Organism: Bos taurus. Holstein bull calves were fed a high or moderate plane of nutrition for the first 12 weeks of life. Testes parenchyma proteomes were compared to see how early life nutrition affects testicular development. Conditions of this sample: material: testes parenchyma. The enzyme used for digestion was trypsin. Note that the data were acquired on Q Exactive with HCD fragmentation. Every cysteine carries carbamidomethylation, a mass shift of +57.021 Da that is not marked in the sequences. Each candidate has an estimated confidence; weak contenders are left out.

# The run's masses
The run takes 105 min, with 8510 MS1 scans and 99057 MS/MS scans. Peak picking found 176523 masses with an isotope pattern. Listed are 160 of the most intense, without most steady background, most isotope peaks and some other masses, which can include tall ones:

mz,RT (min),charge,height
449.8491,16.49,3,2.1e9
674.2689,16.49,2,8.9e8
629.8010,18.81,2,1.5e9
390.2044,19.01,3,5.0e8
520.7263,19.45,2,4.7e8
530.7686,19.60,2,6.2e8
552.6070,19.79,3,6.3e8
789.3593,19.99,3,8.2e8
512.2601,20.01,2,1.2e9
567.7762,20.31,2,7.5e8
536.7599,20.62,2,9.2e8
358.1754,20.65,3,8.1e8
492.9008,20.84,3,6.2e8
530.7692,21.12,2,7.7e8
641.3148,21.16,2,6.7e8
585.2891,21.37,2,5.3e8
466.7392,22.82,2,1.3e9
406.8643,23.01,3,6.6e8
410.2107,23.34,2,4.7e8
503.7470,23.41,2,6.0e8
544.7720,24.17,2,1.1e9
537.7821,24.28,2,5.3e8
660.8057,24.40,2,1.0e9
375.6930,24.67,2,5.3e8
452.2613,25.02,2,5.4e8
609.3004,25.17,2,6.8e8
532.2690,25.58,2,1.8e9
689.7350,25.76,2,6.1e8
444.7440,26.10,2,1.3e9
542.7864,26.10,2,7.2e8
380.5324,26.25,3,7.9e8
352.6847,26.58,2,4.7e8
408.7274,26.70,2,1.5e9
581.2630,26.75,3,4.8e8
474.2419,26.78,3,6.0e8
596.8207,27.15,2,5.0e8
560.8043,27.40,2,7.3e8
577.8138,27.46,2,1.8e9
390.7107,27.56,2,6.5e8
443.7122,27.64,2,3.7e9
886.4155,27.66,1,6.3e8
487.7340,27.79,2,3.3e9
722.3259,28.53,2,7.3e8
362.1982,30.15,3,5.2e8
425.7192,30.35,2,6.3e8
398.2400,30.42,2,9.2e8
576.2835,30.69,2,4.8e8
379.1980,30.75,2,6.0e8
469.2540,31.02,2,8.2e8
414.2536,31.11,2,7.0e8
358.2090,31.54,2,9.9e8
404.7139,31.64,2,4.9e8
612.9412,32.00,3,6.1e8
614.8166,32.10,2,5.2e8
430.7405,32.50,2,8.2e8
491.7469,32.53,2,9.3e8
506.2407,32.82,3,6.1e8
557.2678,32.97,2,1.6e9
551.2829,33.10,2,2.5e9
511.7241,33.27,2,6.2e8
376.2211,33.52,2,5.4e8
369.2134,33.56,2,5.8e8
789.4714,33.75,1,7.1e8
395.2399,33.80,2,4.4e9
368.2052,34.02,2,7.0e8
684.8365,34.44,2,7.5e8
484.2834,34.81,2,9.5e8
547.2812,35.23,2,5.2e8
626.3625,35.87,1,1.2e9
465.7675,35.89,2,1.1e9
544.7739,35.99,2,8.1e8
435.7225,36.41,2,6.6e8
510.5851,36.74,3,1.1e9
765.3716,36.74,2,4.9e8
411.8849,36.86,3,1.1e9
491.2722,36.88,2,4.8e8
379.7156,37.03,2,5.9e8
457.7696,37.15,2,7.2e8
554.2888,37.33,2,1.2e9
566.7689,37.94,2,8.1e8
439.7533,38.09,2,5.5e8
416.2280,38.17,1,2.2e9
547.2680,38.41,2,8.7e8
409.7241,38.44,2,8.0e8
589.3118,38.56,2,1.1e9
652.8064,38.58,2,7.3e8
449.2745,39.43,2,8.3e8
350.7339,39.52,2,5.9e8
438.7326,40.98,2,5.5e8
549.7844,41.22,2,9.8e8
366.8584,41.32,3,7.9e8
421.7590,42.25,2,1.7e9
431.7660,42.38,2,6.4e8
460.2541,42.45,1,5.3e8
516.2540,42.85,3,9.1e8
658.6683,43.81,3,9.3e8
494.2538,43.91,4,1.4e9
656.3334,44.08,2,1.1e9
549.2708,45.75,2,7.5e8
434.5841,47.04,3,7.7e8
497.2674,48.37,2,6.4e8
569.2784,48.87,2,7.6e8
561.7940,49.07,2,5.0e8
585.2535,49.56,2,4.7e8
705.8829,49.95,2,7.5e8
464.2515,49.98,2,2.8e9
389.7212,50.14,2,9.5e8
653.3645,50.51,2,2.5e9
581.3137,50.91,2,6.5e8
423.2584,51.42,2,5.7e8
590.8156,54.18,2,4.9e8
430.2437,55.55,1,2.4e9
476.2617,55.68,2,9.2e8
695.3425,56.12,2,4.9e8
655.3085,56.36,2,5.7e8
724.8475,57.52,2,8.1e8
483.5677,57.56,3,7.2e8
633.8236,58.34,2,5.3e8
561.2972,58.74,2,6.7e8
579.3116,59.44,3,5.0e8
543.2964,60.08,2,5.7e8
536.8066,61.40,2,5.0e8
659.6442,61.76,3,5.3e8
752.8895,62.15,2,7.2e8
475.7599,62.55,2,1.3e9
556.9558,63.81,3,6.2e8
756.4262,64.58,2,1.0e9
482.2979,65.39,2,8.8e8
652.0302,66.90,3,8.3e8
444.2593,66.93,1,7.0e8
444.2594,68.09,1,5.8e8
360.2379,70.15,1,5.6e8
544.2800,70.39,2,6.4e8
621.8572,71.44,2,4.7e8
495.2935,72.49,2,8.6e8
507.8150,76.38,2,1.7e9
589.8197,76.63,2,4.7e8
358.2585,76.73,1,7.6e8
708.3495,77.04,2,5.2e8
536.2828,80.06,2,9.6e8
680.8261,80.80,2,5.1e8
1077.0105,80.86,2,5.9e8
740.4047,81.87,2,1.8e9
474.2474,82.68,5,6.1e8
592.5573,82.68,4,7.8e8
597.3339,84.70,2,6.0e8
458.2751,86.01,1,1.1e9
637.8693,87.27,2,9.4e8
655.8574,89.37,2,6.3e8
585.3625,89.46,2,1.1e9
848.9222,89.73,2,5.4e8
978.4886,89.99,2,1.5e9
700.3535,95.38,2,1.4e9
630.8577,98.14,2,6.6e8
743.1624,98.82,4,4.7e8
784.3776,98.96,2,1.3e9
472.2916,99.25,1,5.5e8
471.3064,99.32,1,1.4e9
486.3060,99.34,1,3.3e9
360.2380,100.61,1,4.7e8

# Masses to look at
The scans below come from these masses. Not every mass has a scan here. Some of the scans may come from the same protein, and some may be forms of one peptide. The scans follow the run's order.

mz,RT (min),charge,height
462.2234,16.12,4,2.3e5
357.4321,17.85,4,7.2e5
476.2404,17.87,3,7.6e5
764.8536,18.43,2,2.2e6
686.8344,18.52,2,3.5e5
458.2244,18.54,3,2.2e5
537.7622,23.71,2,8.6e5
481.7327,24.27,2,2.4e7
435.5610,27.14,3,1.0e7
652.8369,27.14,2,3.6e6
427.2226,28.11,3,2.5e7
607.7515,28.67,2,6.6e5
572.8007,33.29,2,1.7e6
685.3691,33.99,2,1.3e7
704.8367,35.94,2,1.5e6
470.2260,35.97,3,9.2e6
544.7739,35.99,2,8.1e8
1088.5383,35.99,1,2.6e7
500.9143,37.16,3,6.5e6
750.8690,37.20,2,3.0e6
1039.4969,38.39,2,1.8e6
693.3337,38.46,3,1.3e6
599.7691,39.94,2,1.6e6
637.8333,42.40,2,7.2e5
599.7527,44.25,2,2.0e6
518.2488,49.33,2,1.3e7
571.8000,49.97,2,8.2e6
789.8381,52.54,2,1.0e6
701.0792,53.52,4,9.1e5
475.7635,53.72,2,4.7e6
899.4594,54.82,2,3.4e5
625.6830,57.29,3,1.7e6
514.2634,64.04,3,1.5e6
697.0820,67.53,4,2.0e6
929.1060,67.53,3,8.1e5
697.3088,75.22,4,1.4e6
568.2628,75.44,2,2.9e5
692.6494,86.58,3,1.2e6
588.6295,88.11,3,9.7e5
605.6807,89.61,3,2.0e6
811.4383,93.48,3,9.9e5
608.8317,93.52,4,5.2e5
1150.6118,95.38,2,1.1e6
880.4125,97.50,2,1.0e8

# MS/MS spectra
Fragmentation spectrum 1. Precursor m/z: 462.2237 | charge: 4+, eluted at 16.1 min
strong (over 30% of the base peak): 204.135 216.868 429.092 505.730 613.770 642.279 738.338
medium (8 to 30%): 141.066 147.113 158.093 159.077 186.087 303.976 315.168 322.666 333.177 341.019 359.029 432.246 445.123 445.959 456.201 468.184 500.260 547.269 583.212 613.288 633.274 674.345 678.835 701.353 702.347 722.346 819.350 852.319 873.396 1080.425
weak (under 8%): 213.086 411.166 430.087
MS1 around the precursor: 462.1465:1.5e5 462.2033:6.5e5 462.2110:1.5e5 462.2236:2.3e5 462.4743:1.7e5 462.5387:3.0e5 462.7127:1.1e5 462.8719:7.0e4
Proposed peptide: ETATSIEDHSHHKPEK
Reliability: fairly high
Protein: SPARC-like protein 1 (SPARCL1, Q3SYW7)
Peak assignments:
613.770 y10-17^2+
678.835 y11^2+
147.113 y1
500.260 y8^2+
722.346 y12^2+
613.288 y10-18^2+
213.086 b2-18
Probably co-isolated: TGSEHGDGPDVEGK (3+, m/z 462.20): b2 159.077, y2 204.135, y3 333.177, y4 432.246, y5 547.269, y9 873.396

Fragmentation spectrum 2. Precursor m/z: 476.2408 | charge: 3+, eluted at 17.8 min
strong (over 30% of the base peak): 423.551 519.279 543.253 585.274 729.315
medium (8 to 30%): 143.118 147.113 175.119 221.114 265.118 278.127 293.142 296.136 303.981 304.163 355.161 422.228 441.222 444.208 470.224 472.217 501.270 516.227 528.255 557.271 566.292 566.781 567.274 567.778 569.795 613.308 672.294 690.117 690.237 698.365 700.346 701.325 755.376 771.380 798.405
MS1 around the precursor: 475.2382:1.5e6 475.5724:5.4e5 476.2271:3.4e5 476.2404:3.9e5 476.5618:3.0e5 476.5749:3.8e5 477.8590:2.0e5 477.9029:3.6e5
Proposed peptide: SAHGYIAAHPSSTK
Reliability: high
Protein: Serine/threonine-protein kinase PAK 3 (PAK3, A0A3Q1LSY0)
Peak assignments:
519.279 y5
423.551 y12^3+
771.380 b8
147.113 y1
566.292 y11^2+
501.270 y5-18
798.405 y8
278.127 b3-18
516.227 b5
296.136 b3
422.228 y4
700.346 b7
Probably co-isolated: DREAAEGLGSHER (3+, m/z 476.23): y1 175.119, y2 304.163, y3 441.222, b4 472.217, y4 528.255, b5 543.253, y5 585.274, b6 672.294, y6 698.365, b7 729.315, y7 755.376

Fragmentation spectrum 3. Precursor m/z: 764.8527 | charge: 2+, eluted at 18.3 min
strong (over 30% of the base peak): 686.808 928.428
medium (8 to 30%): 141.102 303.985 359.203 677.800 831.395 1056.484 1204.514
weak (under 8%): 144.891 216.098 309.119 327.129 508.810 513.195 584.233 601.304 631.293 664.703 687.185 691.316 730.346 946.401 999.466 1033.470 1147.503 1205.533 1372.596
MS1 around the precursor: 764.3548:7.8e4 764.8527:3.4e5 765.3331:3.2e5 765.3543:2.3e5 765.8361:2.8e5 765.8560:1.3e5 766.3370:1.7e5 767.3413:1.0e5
Proposed peptide: GVPAGNSDTEGGQPSR
Reliability: high
Protein: Apoptotic chromatin condensation inducer 1 (ACIN1, A0ABI0NNR2)
Peak assignments:
686.808 y14^2+
359.203 y3
1204.514 y12
831.395 y8
677.800 y14-18^2+
601.304 y6
730.346 y7
1372.596 y14
1147.503 y11

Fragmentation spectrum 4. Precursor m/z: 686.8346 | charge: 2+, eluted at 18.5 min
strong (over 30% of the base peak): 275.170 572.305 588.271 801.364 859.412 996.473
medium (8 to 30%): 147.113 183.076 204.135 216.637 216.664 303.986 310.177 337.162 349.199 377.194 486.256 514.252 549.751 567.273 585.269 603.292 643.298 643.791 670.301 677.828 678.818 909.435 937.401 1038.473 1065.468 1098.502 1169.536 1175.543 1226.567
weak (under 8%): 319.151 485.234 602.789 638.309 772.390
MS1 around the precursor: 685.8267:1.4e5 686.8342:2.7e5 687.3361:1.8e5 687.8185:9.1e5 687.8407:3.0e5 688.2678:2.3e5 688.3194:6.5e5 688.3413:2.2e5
Proposed peptide: PAAHHSAEPAEAGK
Reliability: high
Protein: Methyl-CpG-binding protein 2 (MECP2, A0AAA9RUJ0)
Peak assignments:
572.305 y6
859.412 y9
801.364 b8
275.170 y3
996.473 y10
377.194 b4
567.273 y11^2+
677.828 parent-18^2+
204.135 y2
514.252 b5
1098.502 b11
147.113 y1
349.199 a4
549.751 b11^2+
1169.536 b12
585.269 b12^2+
486.256 a5
603.292 y12^2+ 13C
1226.567 b13
772.390 y8
638.309 y13^2+
602.789 y12^2+
485.234 b10^2+

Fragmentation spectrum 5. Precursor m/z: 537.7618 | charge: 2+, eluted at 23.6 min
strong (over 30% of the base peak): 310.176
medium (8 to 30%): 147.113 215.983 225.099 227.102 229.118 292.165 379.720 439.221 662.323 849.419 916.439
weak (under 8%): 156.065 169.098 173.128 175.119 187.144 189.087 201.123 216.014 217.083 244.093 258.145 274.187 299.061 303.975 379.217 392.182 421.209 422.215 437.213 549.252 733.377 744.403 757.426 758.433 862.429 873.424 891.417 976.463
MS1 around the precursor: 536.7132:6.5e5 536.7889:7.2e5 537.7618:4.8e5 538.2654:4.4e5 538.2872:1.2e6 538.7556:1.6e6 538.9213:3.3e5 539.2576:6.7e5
Proposed peptide: GTGDNENLVR
Reliability: fairly high
Protein: PHD finger protein 14 (PHF14, A0AAA9THR9)
Peak assignments:
916.439 y8
175.119 y1
421.209 y7-18^2+
744.403 y6
274.187 y2

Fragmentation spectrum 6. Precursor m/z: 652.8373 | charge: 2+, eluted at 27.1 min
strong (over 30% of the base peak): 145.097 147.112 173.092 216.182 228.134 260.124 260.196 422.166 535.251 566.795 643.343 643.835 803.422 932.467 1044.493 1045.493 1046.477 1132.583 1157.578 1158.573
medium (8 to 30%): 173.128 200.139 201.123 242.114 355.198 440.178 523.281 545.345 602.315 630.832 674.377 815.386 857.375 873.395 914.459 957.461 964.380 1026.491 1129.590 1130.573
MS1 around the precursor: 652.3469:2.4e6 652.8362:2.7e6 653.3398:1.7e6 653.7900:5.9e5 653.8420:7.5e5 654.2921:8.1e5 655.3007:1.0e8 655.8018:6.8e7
Proposed peptide: TASLEEEREIK
Reliability: high
Protein: Apoptotic chromatin condensation inducer 1 (ACIN1, A0ABI0NNR2)
Peak assignments:
566.795 y9^2+
1045.493 b9
147.112 y1
932.467 y7
1132.583 y9
643.835 parent-18^2+
145.097 a2
260.196 y2
173.092 b2
803.422 y6
1158.573 b10
260.124 b3
602.315 y10^2+
242.114 b3-18
173.128 internal SL-28
1130.573 a10
674.377 y5
201.123 internal SL
523.281 y8^2+
545.345 y4
355.198 b4-18
914.459 y7-18

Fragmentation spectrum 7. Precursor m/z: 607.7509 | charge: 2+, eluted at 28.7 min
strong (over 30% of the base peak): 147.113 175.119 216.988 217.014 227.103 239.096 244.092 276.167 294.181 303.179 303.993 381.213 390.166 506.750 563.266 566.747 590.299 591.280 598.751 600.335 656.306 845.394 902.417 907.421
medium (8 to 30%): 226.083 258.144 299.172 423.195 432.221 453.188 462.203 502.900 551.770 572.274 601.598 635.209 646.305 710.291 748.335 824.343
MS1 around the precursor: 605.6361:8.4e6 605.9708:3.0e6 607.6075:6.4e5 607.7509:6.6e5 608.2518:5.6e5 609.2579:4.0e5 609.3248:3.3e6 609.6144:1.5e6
Proposed peptide: QDFNM[Oxidation]MEQR
Reliability: high
Protein: Adducin 3 (ADD3, Q08E01)
Peak assignments:
598.751 parent-18^2+
175.119 y1
563.266 y4
303.179 y2
244.092 b2
432.221 y3
824.343 y6
635.209 b5-17
226.083 b2-18
710.291 y5

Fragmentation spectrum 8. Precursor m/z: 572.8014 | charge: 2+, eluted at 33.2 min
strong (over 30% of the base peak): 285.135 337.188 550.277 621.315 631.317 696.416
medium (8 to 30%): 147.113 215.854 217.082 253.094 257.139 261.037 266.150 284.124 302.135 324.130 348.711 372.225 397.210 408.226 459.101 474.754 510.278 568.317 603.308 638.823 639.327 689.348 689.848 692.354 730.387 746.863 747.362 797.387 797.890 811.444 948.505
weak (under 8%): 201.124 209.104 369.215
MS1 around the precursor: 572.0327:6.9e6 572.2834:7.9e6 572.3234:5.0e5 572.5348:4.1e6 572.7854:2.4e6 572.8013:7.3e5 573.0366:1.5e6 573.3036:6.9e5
Proposed peptide: VDSLVGSGPASR
Reliability: fairly high
Protein: Endosialin (CD248, E1BC38)
Peak assignments:
631.317 y7
730.387 y8
302.135 b3
397.210 b4-18
284.124 b3-18
Probably co-isolated: HFPPAAATDTAADAHDPARPGAK (4+, m/z 572.03): y1 147.113, b2 285.135, y4 372.225, b5 550.277, b6 621.315, b7 692.354, y7 696.416, y8 811.444, y9 948.505

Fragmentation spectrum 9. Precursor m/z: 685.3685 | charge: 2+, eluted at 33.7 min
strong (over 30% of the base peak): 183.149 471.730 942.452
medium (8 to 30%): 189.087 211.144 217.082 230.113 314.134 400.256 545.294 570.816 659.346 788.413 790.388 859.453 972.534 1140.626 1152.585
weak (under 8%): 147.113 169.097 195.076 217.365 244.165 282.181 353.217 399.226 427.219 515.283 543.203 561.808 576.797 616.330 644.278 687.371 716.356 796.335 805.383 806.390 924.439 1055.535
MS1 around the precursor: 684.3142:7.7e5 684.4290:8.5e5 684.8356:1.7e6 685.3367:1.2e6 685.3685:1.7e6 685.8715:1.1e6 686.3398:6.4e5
Proposed peptide: TQPALATAAPATEK
Reliability: high
Protein: Methyl-CpG-binding protein 2 (MECP2, A0AAA9RUJ0)
Peak assignments:
1140.626 y12
570.816 y12^2+
230.113 b2
859.453 y9
788.413 y8
545.294 y5
972.534 y10
282.181 internal PAL
616.330 y6
687.371 y7
147.113 y1
353.217 internal PALA
561.808 y12-18^2+
Probably co-isolated: SEPIPESNDGPVK (2+, m/z 684.84): b2 217.082, b3 314.134, y4 400.256, b4 427.219, y5 515.283, y7 716.356, y9 942.452, y10 1055.535, y11 1152.585

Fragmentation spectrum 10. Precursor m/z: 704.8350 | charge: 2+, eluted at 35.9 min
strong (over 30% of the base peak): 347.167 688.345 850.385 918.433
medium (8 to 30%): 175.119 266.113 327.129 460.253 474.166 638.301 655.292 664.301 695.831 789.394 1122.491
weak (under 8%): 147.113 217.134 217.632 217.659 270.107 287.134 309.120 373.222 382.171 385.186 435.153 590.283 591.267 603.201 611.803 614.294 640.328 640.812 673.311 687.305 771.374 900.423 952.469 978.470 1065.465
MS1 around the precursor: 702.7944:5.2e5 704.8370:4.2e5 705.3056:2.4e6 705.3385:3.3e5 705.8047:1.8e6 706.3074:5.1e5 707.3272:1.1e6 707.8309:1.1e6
Proposed peptide: EGPFKPDHYRY
Reliability: high
Protein: Adenosylhomocysteinase (AHCY, Q3MHL4)
Peak assignments:
850.385 y6
695.831 parent-18^2+
638.301 y4
266.113 b3-18
771.374 b7
611.803 y9^2+
373.222 internal PFK
614.294 b10^2+
978.470 y7
Probably co-isolated: EGTGM[Oxidation]ETPMIGDR (2+, m/z 705.30): y1 175.119, y3 347.167, y4 460.253, y6 688.345, y7 789.394, y8 918.433, y9 1065.465, y10 1122.491

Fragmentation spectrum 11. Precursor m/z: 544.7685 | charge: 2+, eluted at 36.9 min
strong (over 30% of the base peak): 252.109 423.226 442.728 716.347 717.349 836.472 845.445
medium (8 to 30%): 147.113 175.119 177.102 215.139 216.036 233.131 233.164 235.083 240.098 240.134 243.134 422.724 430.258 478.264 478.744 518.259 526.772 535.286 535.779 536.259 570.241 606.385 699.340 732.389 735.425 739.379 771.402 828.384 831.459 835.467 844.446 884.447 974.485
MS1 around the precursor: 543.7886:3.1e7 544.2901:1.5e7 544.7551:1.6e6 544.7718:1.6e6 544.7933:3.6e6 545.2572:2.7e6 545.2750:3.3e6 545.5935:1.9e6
Proposed peptide: WYELGHQR
Reliability: fairly high
Protein: Aspartyl/asparaginyl beta-hydroxylase (ASPH, Q28056)
Peak assignments:
442.728 y7-18^2+
884.447 y7-18
536.259 parent-17^2+
739.379 y6
175.119 y1

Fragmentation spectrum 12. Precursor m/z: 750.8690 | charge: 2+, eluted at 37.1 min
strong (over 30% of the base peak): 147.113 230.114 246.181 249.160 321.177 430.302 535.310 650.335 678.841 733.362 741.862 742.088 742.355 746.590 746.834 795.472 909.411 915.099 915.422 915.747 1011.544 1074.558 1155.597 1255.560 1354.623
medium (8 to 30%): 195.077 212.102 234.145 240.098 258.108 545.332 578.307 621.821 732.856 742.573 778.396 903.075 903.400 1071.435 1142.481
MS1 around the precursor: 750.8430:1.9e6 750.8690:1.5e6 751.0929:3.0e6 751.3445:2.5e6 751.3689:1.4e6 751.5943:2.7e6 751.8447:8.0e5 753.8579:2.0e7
Proposed peptide: GSGGSGSSEHLDALVK
Reliability: high
Protein: Glutaredoxin-related protein 5, mitochondrial (GLRX5, A6QLZ6)
Peak assignments:
147.113 y1
742.355 parent-17^2+
741.862 parent-18^2+
650.335 y13^2+
678.841 y14^2+
1255.560 b14
1354.623 b15
430.302 y4
1155.597 y11
795.472 y7
1011.544 y9
246.181 y2
1071.435 b12
1142.481 b13
545.332 y5
621.821 y12^2+
578.307 y11^2+

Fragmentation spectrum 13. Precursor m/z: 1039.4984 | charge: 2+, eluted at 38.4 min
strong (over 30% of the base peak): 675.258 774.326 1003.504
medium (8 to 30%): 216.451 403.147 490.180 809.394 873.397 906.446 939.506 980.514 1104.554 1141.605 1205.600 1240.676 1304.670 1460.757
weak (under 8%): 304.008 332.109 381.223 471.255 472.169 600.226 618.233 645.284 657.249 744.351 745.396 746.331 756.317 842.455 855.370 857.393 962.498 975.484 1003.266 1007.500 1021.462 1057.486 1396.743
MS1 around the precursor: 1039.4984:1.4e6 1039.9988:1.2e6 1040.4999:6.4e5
Proposed peptide: [Acetyl]-SSDASQGVVTTPPPPSM[Oxidation]PHK
Reliability: high
Protein: Adducin 3 (ADD3, Q08E01)
Peak assignments:
1003.504 y9
675.258 b7
774.326 b8
939.506 y9-64
1205.600 y11
1304.670 y12
403.147 b4
1104.554 y10
490.180 b5
906.446 y8
873.397 b9
809.394 y7
1141.605 y11-64
1460.757 y14
1240.676 y12-64
1057.486 b11-18
618.233 b6
332.109 b3
600.226 b6-18
1007.500 parent-64^2+
756.317 b8-18
472.169 b5-18
381.223 y3
746.331 a8
745.396 y7-64
657.249 b7-18
842.455 y8-64

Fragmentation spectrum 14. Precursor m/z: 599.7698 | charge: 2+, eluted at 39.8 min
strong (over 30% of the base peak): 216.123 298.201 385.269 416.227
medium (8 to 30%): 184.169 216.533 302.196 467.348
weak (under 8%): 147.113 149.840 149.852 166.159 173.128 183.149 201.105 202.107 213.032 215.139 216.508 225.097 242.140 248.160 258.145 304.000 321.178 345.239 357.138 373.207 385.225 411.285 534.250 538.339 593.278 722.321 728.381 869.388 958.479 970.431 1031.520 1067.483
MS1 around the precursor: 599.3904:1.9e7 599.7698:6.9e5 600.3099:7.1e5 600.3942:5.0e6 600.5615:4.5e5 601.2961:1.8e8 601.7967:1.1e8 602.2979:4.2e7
Proposed peptide: MPTFESEETK
Reliability: fairly high
Protein: Striatin-3 (STRN3, A5D7H2)
Peak assignments:
534.250 y9^2+
970.431 y8
147.113 y1
1067.483 y9
869.388 y7
593.278 y5
248.160 y2
201.105 a2
722.321 y6

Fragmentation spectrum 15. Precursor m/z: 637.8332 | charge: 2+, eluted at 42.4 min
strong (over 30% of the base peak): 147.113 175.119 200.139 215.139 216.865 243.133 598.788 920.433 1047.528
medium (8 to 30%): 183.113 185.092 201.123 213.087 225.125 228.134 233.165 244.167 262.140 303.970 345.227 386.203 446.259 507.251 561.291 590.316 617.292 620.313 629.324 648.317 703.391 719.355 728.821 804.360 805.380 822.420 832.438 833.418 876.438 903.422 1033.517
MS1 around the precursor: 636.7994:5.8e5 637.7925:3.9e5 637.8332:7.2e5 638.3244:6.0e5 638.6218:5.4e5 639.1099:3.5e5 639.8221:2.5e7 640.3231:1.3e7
Proposed peptide: NISQELSVEQK
Reliability: fairly high
Protein: PHD finger protein 14 (PHF14, A0AAA9THR9)
Peak assignments:
200.139 a2
1047.528 y9
147.113 y1
228.134 b2
832.438 y7
703.391 y6
629.324 parent-17^2+
590.316 y5
386.203 y3-18

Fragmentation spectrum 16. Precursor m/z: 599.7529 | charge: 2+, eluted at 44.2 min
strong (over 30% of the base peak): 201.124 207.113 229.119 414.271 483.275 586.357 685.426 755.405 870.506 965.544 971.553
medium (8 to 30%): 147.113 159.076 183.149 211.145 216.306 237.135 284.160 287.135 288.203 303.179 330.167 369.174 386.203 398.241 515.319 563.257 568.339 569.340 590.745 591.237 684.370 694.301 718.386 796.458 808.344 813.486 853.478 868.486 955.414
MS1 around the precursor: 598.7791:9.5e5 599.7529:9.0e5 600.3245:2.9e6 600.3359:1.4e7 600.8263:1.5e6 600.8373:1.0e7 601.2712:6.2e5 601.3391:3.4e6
Against scan 7, the neutral mass is about 16.00 Da lighter. Recurring here: that scan's y2 and y4. Moved by the same mass: scan 7's y5 to 694.301, y6 to 808.344.
Proposed peptide: QDFNMMEQR
Reliability: fairly high
Protein: Adducin 3 (ADD3, Q08E01)
Peak assignments:
590.745 parent-18^2+
563.257 y4
955.414 y7
808.344 y6
694.301 y5
591.237 parent-17^2+
303.179 y2
Probably co-isolated: DLTGQVATPAVK (2+, m/z 600.34): y1 147.113, b2 229.119, b3 330.167, y4 414.271, y5 515.319, y6 586.357, y7 685.426, y8 813.486, y9 870.506, y10 971.553

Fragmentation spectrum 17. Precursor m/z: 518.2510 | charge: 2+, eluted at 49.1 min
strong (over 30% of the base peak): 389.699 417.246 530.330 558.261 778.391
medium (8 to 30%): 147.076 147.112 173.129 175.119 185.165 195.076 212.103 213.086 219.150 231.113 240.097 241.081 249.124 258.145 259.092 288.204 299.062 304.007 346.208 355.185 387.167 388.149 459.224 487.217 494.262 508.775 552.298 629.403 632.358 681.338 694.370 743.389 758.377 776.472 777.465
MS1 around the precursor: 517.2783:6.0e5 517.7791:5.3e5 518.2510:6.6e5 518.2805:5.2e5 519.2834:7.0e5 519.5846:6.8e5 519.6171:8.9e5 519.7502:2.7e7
Proposed peptide: EQPEMVFR
Reliability: high
Protein: SEC24 homolog D, COPII coat complex component (SEC24D, F1MV07)
Peak assignments:
778.391 y6
389.699 y6^2+
552.298 y4
240.097 b2-18
175.119 y1
241.081 b2-17
681.338 y5

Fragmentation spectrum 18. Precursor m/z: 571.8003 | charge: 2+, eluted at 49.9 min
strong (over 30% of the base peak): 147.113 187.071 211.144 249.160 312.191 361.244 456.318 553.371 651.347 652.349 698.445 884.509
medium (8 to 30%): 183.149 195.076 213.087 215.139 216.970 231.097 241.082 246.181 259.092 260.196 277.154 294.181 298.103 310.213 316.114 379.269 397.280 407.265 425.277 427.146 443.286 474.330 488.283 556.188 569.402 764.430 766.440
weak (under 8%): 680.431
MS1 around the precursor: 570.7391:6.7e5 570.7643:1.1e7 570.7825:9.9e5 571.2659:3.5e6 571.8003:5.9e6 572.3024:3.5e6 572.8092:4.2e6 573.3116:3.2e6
Proposed peptide: EEGEEIPIVK
Reliability: high
Protein: Apoptotic chromatin condensation inducer 1 (ACIN1, A0ABI0NNR2)
Peak assignments:
456.318 y4
884.509 y8
698.445 y6
147.113 y1
241.082 b2-18
569.402 y5
231.097 a2
246.181 y2
298.103 b3-18
316.114 b3
259.092 b2
427.146 b4-18
556.188 b5-18
310.213 internal PIV
680.431 y6-18

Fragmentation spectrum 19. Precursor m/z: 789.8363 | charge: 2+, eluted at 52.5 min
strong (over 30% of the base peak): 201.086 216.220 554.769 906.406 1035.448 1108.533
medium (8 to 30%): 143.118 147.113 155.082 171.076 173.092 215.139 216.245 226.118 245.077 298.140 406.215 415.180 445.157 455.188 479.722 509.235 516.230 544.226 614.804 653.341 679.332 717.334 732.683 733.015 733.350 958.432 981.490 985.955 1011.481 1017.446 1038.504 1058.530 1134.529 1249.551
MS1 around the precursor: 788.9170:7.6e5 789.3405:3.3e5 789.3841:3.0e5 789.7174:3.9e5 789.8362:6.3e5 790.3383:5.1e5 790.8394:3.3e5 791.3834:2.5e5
Proposed peptide: no peptide assigned

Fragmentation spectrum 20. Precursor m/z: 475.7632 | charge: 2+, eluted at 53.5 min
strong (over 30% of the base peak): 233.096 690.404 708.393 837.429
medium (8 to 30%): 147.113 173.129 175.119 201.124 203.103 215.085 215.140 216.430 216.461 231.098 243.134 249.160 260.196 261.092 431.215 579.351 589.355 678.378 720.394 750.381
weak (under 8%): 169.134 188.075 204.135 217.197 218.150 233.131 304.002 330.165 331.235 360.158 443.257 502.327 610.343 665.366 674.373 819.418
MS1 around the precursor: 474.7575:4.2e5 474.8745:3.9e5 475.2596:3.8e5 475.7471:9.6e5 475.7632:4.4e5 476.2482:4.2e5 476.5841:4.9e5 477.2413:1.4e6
Proposed peptide: IEEFTLAK
Reliability: high
Protein: Apoptotic chromatin condensation inducer 1 (ACIN1, A0ABI0NNR2)
Peak assignments:
837.429 y7
708.393 y6
215.140 a2
147.113 y1
243.134 b2
579.351 y5
201.124 y2-17
819.418 y7-18
218.150 y2
331.235 y3

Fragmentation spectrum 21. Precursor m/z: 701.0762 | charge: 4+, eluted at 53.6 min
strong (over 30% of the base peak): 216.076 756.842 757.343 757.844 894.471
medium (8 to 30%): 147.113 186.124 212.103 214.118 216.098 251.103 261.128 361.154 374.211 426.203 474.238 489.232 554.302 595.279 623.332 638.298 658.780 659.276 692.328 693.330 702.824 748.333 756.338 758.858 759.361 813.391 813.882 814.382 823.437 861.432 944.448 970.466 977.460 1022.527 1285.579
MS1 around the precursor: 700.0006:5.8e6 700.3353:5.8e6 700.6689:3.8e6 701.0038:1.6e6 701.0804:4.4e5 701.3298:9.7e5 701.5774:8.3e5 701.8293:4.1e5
Proposed peptide: HSTPHAAFQPNSQIGEEM[Oxidation]SQNSFIK
Reliability: fairly high
Protein: Apoptotic chromatin condensation inducer 1 (ACIN1, A0ABI0NNR2)
Peak assignments:
489.232 b9^2+
147.113 y1
977.460 b9
823.437 y7
1285.579 y11
212.103 b4^2+
638.298 b12^2+
970.466 y8

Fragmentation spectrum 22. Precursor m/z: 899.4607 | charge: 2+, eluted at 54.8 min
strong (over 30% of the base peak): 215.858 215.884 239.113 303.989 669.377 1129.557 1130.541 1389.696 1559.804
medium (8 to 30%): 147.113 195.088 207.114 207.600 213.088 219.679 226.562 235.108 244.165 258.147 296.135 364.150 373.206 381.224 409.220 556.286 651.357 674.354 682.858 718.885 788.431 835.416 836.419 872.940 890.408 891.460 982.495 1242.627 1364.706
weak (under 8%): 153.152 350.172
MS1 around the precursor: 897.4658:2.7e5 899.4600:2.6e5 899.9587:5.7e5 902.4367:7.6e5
Proposed peptide: THGLFLPEDENLREK
Reliability: high
Protein: Aspartyl/asparaginyl beta-hydroxylase (ASPH, Q28056)
Peak assignments:
1129.557 y9
239.113 b2
669.377 b6
1559.804 y13
1389.696 y11
1242.627 y10
556.286 b5
296.135 b3
409.220 b4
147.113 y1
788.431 y6
381.224 a4
195.088 internal HG
651.357 b6-18
258.147 y2-18

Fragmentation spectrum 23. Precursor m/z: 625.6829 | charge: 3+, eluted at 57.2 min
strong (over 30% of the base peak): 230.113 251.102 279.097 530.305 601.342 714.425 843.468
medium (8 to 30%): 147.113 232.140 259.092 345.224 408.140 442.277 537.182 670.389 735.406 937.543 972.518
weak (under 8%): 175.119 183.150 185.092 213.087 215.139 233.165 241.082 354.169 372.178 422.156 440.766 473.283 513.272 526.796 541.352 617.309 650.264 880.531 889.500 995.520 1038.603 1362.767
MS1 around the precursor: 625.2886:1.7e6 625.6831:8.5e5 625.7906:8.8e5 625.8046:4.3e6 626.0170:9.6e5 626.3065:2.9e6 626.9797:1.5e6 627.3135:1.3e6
Proposed peptide: PSAEKPQVTGPIEVPVAR
Reliability: fairly high
Protein: Cysteine-rich protein 2 (CRIP2, Q0VFX8)
Peak assignments:
442.277 y4
345.224 y3
670.389 y6
937.543 y9
880.531 y8
175.119 y1
1038.603 y10
889.500 y17^2+
995.520 b10
541.352 y5
440.766 y8^2+
185.092 b2
1362.767 y13
513.272 b5

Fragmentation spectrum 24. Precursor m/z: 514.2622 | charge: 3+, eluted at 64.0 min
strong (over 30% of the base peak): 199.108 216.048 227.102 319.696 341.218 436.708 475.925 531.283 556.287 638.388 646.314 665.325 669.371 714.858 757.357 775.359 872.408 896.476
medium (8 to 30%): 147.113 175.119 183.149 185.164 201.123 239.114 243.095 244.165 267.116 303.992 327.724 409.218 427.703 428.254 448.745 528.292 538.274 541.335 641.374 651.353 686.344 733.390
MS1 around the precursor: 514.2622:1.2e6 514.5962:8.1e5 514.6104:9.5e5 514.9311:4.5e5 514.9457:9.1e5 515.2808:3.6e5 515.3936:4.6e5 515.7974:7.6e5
Against scan 22, the neutral mass is about 257.14 Da lighter. Shared peaks include scan 22's b2, b4, b5 and b6. Shifted by that mass: that scan's y6 to 531.283 (y4 here), y9 to 872.408 (y7 here).
Proposed peptide: THGLFLPEDENLR
Reliability: high
Protein: Aspartyl/asparaginyl beta-hydroxylase (ASPH, Q28056)
Peak assignments:
436.708 y7^2+
872.408 y7
646.314 y5
556.287 b5
775.359 y6
531.283 y4
669.371 b6
227.102 internal PE
199.108 internal PE-28
175.119 y1
239.114 b2
409.218 b4
427.703 y7-18^2+
528.292 a5
641.374 a6
538.274 b5-18

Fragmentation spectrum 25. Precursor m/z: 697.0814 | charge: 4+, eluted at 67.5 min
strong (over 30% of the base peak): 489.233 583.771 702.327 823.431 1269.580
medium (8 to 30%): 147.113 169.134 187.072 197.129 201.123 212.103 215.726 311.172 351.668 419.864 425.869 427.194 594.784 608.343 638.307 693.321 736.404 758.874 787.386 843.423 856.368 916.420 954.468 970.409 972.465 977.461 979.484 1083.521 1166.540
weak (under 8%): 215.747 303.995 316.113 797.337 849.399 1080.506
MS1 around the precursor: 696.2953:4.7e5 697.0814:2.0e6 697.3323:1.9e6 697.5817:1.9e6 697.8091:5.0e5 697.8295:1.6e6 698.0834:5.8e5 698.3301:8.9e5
Against scan 21, this peptide measures about 15.98 Da lighter. The peaks in common include that scan's b4^2+, b9, b9^2+, b12^2+, y1 and y7. Shifted by that mass: that scan's y8 to 954.468, y11 to 1269.580.
Proposed peptide: HSTPHAAFQPNSQIGEEMSQNSFIK
Reliability: high
Protein: Apoptotic chromatin condensation inducer 1 (ACIN1, A0ABI0NNR2)
Peak assignments:
489.233 b9^2+
823.431 y7
702.327 b7
1269.580 y11
954.468 y8
977.461 b9
693.321 b13-18^2+
425.869 b12^3+
594.784 b11^2+
147.113 y1
1083.521 y9
758.874 b14^2+
212.103 b4^2+
736.404 y6
187.072 internal GE
916.420 b17^2+
608.343 y5
427.194 internal QPNS
638.307 b12^2+
787.386 b15^2+
351.668 b7^2+
316.113 internal GEE
849.399 b8

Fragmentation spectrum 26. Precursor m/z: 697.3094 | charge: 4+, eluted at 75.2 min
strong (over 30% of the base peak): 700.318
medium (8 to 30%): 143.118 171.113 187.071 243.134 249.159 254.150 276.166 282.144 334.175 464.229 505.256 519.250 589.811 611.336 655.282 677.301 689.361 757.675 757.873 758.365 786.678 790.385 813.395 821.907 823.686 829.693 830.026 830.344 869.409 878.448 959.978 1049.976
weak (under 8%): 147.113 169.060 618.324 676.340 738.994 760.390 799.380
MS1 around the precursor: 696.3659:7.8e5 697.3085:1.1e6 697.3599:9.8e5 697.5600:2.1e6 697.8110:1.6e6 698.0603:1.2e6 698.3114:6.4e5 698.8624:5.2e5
Proposed peptide: EGIESGDP[Oxidation]GTDDGRFYFHLGDAMQR
Reliability: very low
Protein: Aspartyl/asparaginyl beta-hydroxylase (ASPH, Q28056), if the peptide is right
Peak assignments:
700.318 y18^3+
677.301 y6
786.678 y21^3+
1049.976 y18^2+
790.385 y7
187.071 b2
143.118 internal GI-28
830.026 y22^3+ 13C
282.144 b3-18
757.675 y20^3+
464.229 y8^2+
243.134 internal IE
171.113 internal GI
505.256 y4
829.693 y22^3+
799.380 y13^2+
169.060 b2-18

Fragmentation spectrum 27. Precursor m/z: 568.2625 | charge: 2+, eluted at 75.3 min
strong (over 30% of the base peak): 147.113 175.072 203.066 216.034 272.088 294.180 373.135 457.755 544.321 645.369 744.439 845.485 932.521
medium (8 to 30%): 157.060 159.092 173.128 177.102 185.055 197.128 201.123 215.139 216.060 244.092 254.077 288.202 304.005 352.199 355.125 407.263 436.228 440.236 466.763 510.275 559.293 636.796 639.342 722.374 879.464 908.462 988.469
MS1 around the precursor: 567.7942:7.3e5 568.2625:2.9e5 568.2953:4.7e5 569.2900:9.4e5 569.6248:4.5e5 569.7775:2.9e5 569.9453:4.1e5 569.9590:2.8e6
Proposed peptide: no reliable match

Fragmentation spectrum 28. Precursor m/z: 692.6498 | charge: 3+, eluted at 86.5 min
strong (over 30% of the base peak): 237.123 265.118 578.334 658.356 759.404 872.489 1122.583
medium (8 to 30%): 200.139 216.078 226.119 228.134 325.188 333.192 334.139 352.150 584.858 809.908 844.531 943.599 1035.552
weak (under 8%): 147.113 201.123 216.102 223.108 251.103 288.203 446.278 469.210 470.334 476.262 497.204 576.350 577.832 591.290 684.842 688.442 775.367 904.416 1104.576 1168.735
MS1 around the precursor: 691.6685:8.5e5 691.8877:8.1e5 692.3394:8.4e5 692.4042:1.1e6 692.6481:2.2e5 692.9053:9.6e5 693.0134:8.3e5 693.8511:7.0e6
Proposed peptide: SSTDWALFTYEGNSNDIR
Reliability: low
Protein: Drebrin-like protein (DBNL, A6H7G2), if the peptide is right
Peak assignments:
775.367 y7
904.416 y8
288.203 y2
Probably co-isolated: TNPQVGVAFPLIK (2+, m/z 692.40): y1 147.113, y4 470.334, y6 688.442, y8 844.531, y9 943.599

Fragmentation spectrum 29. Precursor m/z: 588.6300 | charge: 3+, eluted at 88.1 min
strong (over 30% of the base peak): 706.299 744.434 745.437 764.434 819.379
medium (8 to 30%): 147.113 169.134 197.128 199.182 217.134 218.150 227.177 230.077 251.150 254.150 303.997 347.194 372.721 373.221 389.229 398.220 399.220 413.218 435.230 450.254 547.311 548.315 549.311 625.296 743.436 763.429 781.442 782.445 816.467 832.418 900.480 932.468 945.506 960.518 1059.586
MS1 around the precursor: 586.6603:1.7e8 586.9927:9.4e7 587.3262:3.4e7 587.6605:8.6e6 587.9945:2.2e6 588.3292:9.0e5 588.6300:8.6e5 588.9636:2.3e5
Proposed peptide: NDLGVGYLLIGDNDSAK
Reliability: fairly high
Protein: Aspartyl/asparaginyl beta-hydroxylase (ASPH, Q28056)
Peak assignments:
706.299 y7
819.379 y8
147.113 y1
932.468 y9
230.077 b2
945.506 b9
832.418 b8
218.150 y2

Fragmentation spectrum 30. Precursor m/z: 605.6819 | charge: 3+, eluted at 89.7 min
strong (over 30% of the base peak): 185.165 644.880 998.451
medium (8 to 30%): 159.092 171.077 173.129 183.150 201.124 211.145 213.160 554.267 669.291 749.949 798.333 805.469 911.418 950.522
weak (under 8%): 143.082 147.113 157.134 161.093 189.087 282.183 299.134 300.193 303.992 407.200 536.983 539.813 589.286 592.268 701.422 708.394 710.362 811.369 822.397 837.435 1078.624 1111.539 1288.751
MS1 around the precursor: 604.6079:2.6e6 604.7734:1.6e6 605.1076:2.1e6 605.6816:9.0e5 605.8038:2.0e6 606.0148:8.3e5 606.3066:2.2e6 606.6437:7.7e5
Against scan 20, this peptide measures about 864.51 Da heavier. Shared peaks include that scan's y1, y6 and y7.
Proposed peptide: STQPLPLKIEEFTLAK
Reliability: high
Protein: Apoptotic chromatin condensation inducer 1 (ACIN1, A0ABI0NNR2)
Peak assignments:
644.880 y11^2+
749.949 y13^2+
171.077 b2-18
805.469 y14-17^2+
201.124 y2-17
950.522 y8
1288.751 y11
299.134 b3-18
147.113 y1
837.435 y7
701.422 y12^2+
1078.624 y9
189.087 b2
539.813 y9^2+
161.093 a2
708.394 y6

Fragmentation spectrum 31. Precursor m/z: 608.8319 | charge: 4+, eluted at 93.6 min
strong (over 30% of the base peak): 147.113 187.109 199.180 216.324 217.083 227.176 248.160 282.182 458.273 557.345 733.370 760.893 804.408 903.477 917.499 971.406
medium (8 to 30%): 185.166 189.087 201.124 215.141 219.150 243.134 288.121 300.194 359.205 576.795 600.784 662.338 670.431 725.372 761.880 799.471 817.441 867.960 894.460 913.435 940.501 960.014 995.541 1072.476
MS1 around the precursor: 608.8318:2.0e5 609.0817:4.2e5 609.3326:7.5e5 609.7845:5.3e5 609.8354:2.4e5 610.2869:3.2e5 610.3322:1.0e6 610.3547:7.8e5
Proposed peptide: ILSEALATLATEHHELEQSLVK
Reliability: fairly high
Protein: Oxysterol-binding protein (OSBPL1A, A0A3Q1MG93)
Peak assignments:
199.180 a2
903.477 y16^2+
760.893 y13^2+
147.113 y1
227.176 b2
282.182 internal SLV-18
867.960 y15^2+
725.372 y12^2+
288.121 internal SEA
817.441 y14^2+
960.014 y17^2+
215.141 y4-17^2+
300.194 internal SLV
995.541 y18^2+
799.471 b8

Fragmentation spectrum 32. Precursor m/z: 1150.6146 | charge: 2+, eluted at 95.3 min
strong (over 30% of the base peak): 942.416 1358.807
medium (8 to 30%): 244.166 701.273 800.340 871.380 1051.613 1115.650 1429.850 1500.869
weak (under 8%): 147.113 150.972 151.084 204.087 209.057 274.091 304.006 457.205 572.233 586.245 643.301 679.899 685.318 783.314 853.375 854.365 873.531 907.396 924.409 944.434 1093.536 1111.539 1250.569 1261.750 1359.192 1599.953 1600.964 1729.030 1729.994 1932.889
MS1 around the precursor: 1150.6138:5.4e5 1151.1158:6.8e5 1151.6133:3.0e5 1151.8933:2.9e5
Proposed peptide: DPSSGQEVAAPPLPQLQVLEPK
Reliability: fairly high
Protein: Apoptotic chromatin condensation inducer 1 (ACIN1, A0ABI0NNR2)
Peak assignments:
1358.807 y12
942.416 b10
871.380 b9
800.340 b8
1500.869 y14
1429.850 y13
701.273 b7
244.166 y2
1051.613 y9
924.409 b10-18
586.245 internal PSSGQE
1600.964 y15 13C
572.233 b6
1261.750 y11
853.375 b9-18
679.899 y12^2+
457.205 internal PSSGQ
147.113 y1
1599.953 y15
783.314 b8-17

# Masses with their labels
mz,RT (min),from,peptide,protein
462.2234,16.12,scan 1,ETATSIEDHSHHKPEK,SPARCL1
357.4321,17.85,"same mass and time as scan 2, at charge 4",SAHGYIAAHPSSTK,PAK3
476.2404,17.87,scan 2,SAHGYIAAHPSSTK,PAK3
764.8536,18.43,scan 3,GVPAGNSDTEGGQPSR,ACIN1
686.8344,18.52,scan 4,PAAHHSAEPAEAGK,MECP2
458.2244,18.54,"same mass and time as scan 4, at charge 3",PAAHHSAEPAEAGK,MECP2
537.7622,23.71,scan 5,GTGDNENLVR,PHF14
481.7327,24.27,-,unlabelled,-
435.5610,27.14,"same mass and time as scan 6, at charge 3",TASLEEEREIK,ACIN1
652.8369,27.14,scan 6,TASLEEEREIK,ACIN1
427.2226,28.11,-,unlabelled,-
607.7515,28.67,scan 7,QDFNM[Oxidation]MEQR,ADD3
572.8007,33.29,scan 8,VDSLVGSGPASR,CD248
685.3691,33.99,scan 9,TQPALATAAPATEK,MECP2
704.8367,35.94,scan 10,EGPFKPDHYRY,AHCY
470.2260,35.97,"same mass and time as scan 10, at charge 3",EGPFKPDHYRY,AHCY
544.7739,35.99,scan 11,WYELGHQR,ASPH
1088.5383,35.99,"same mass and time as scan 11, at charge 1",WYELGHQR,ASPH
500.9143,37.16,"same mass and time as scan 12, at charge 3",GSGGSGSSEHLDALVK,GLRX5
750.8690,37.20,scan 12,GSGGSGSSEHLDALVK,GLRX5
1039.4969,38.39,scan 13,[Acetyl]-SSDASQGVVTTPPPPSM[Oxidation]PHK,ADD3
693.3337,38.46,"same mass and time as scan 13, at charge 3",[Acetyl]-SSDASQGVVTTPPPPSM[Oxidation]PHK,ADD3
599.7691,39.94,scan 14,MPTFESEETK,STRN3
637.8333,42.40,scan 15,NISQELSVEQK,PHF14
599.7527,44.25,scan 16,QDFNMMEQR,ADD3
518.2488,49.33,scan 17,EQPEMVFR,SEC24D
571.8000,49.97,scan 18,EEGEEIPIVK,ACIN1
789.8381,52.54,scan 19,unlabelled,-
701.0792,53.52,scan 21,HSTPHAAFQPNSQIGEEM[Oxidation]SQNSFIK,ACIN1
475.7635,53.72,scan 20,IEEFTLAK,ACIN1
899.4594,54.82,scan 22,THGLFLPEDENLREK,ASPH
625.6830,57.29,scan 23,PSAEKPQVTGPIEVPVAR,CRIP2
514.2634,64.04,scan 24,THGLFLPEDENLR,ASPH
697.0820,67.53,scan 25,HSTPHAAFQPNSQIGEEMSQNSFIK,ACIN1
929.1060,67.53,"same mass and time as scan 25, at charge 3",HSTPHAAFQPNSQIGEEMSQNSFIK,ACIN1
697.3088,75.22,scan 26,EGIESGDP[Oxidation]GTDDGRFYFHLGDAMQR (only a guess),"ASPH, if the peptide is right"
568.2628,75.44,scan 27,unlabelled,-
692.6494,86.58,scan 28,SSTDWALFTYEGNSNDIR (uncertain),"DBNL, if the peptide is right"
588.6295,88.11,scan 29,NDLGVGYLLIGDNDSAK,ASPH
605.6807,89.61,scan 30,STQPLPLKIEEFTLAK,ACIN1
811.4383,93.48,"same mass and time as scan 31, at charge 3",ILSEALATLATEHHELEQSLVK,OSBPL1A
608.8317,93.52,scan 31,ILSEALATLATEHHELEQSLVK,OSBPL1A
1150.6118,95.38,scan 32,DPSSGQEVAAPPLPQLQVLEPK,ACIN1
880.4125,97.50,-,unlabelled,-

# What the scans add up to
- Scans 3, 6, 18, 20, 21, 25, 30 and 32: 7 peptides of Apoptotic chromatin condensation inducer 1 (ACIN1, A0ABI0NNR2). These scans cover residues 114-138, 306-315, 364-374, 524-539, 667-688 and 825-840 of its 1334 residues.
- Scans 4 and 9: 2 peptides of Methyl-CpG-binding protein 2 (MECP2, A0AAA9RUJ0). These scans cover residues 60-73 and 448-461 of its 498 residues.
- Scans 5 and 15: 2 peptides of PHD finger protein 14 (PHF14, A0AAA9THR9). These scans cover residues 872-881 and 930-940 of its 944 residues.
- Scans 7, 13 and 16: 2 peptides of Adducin 3 (ADD3, Q08E01). These scans cover residues 2-21 and 47-55 of its 674 residues.
- Scans 11, 22, 24 and 29: 4 peptides of Aspartyl/asparaginyl beta-hydroxylase (ASPH, Q28056). These scans cover residues 454-470, 542-549 and 604-618 of its 754 residues. Scan 26 may belong here too.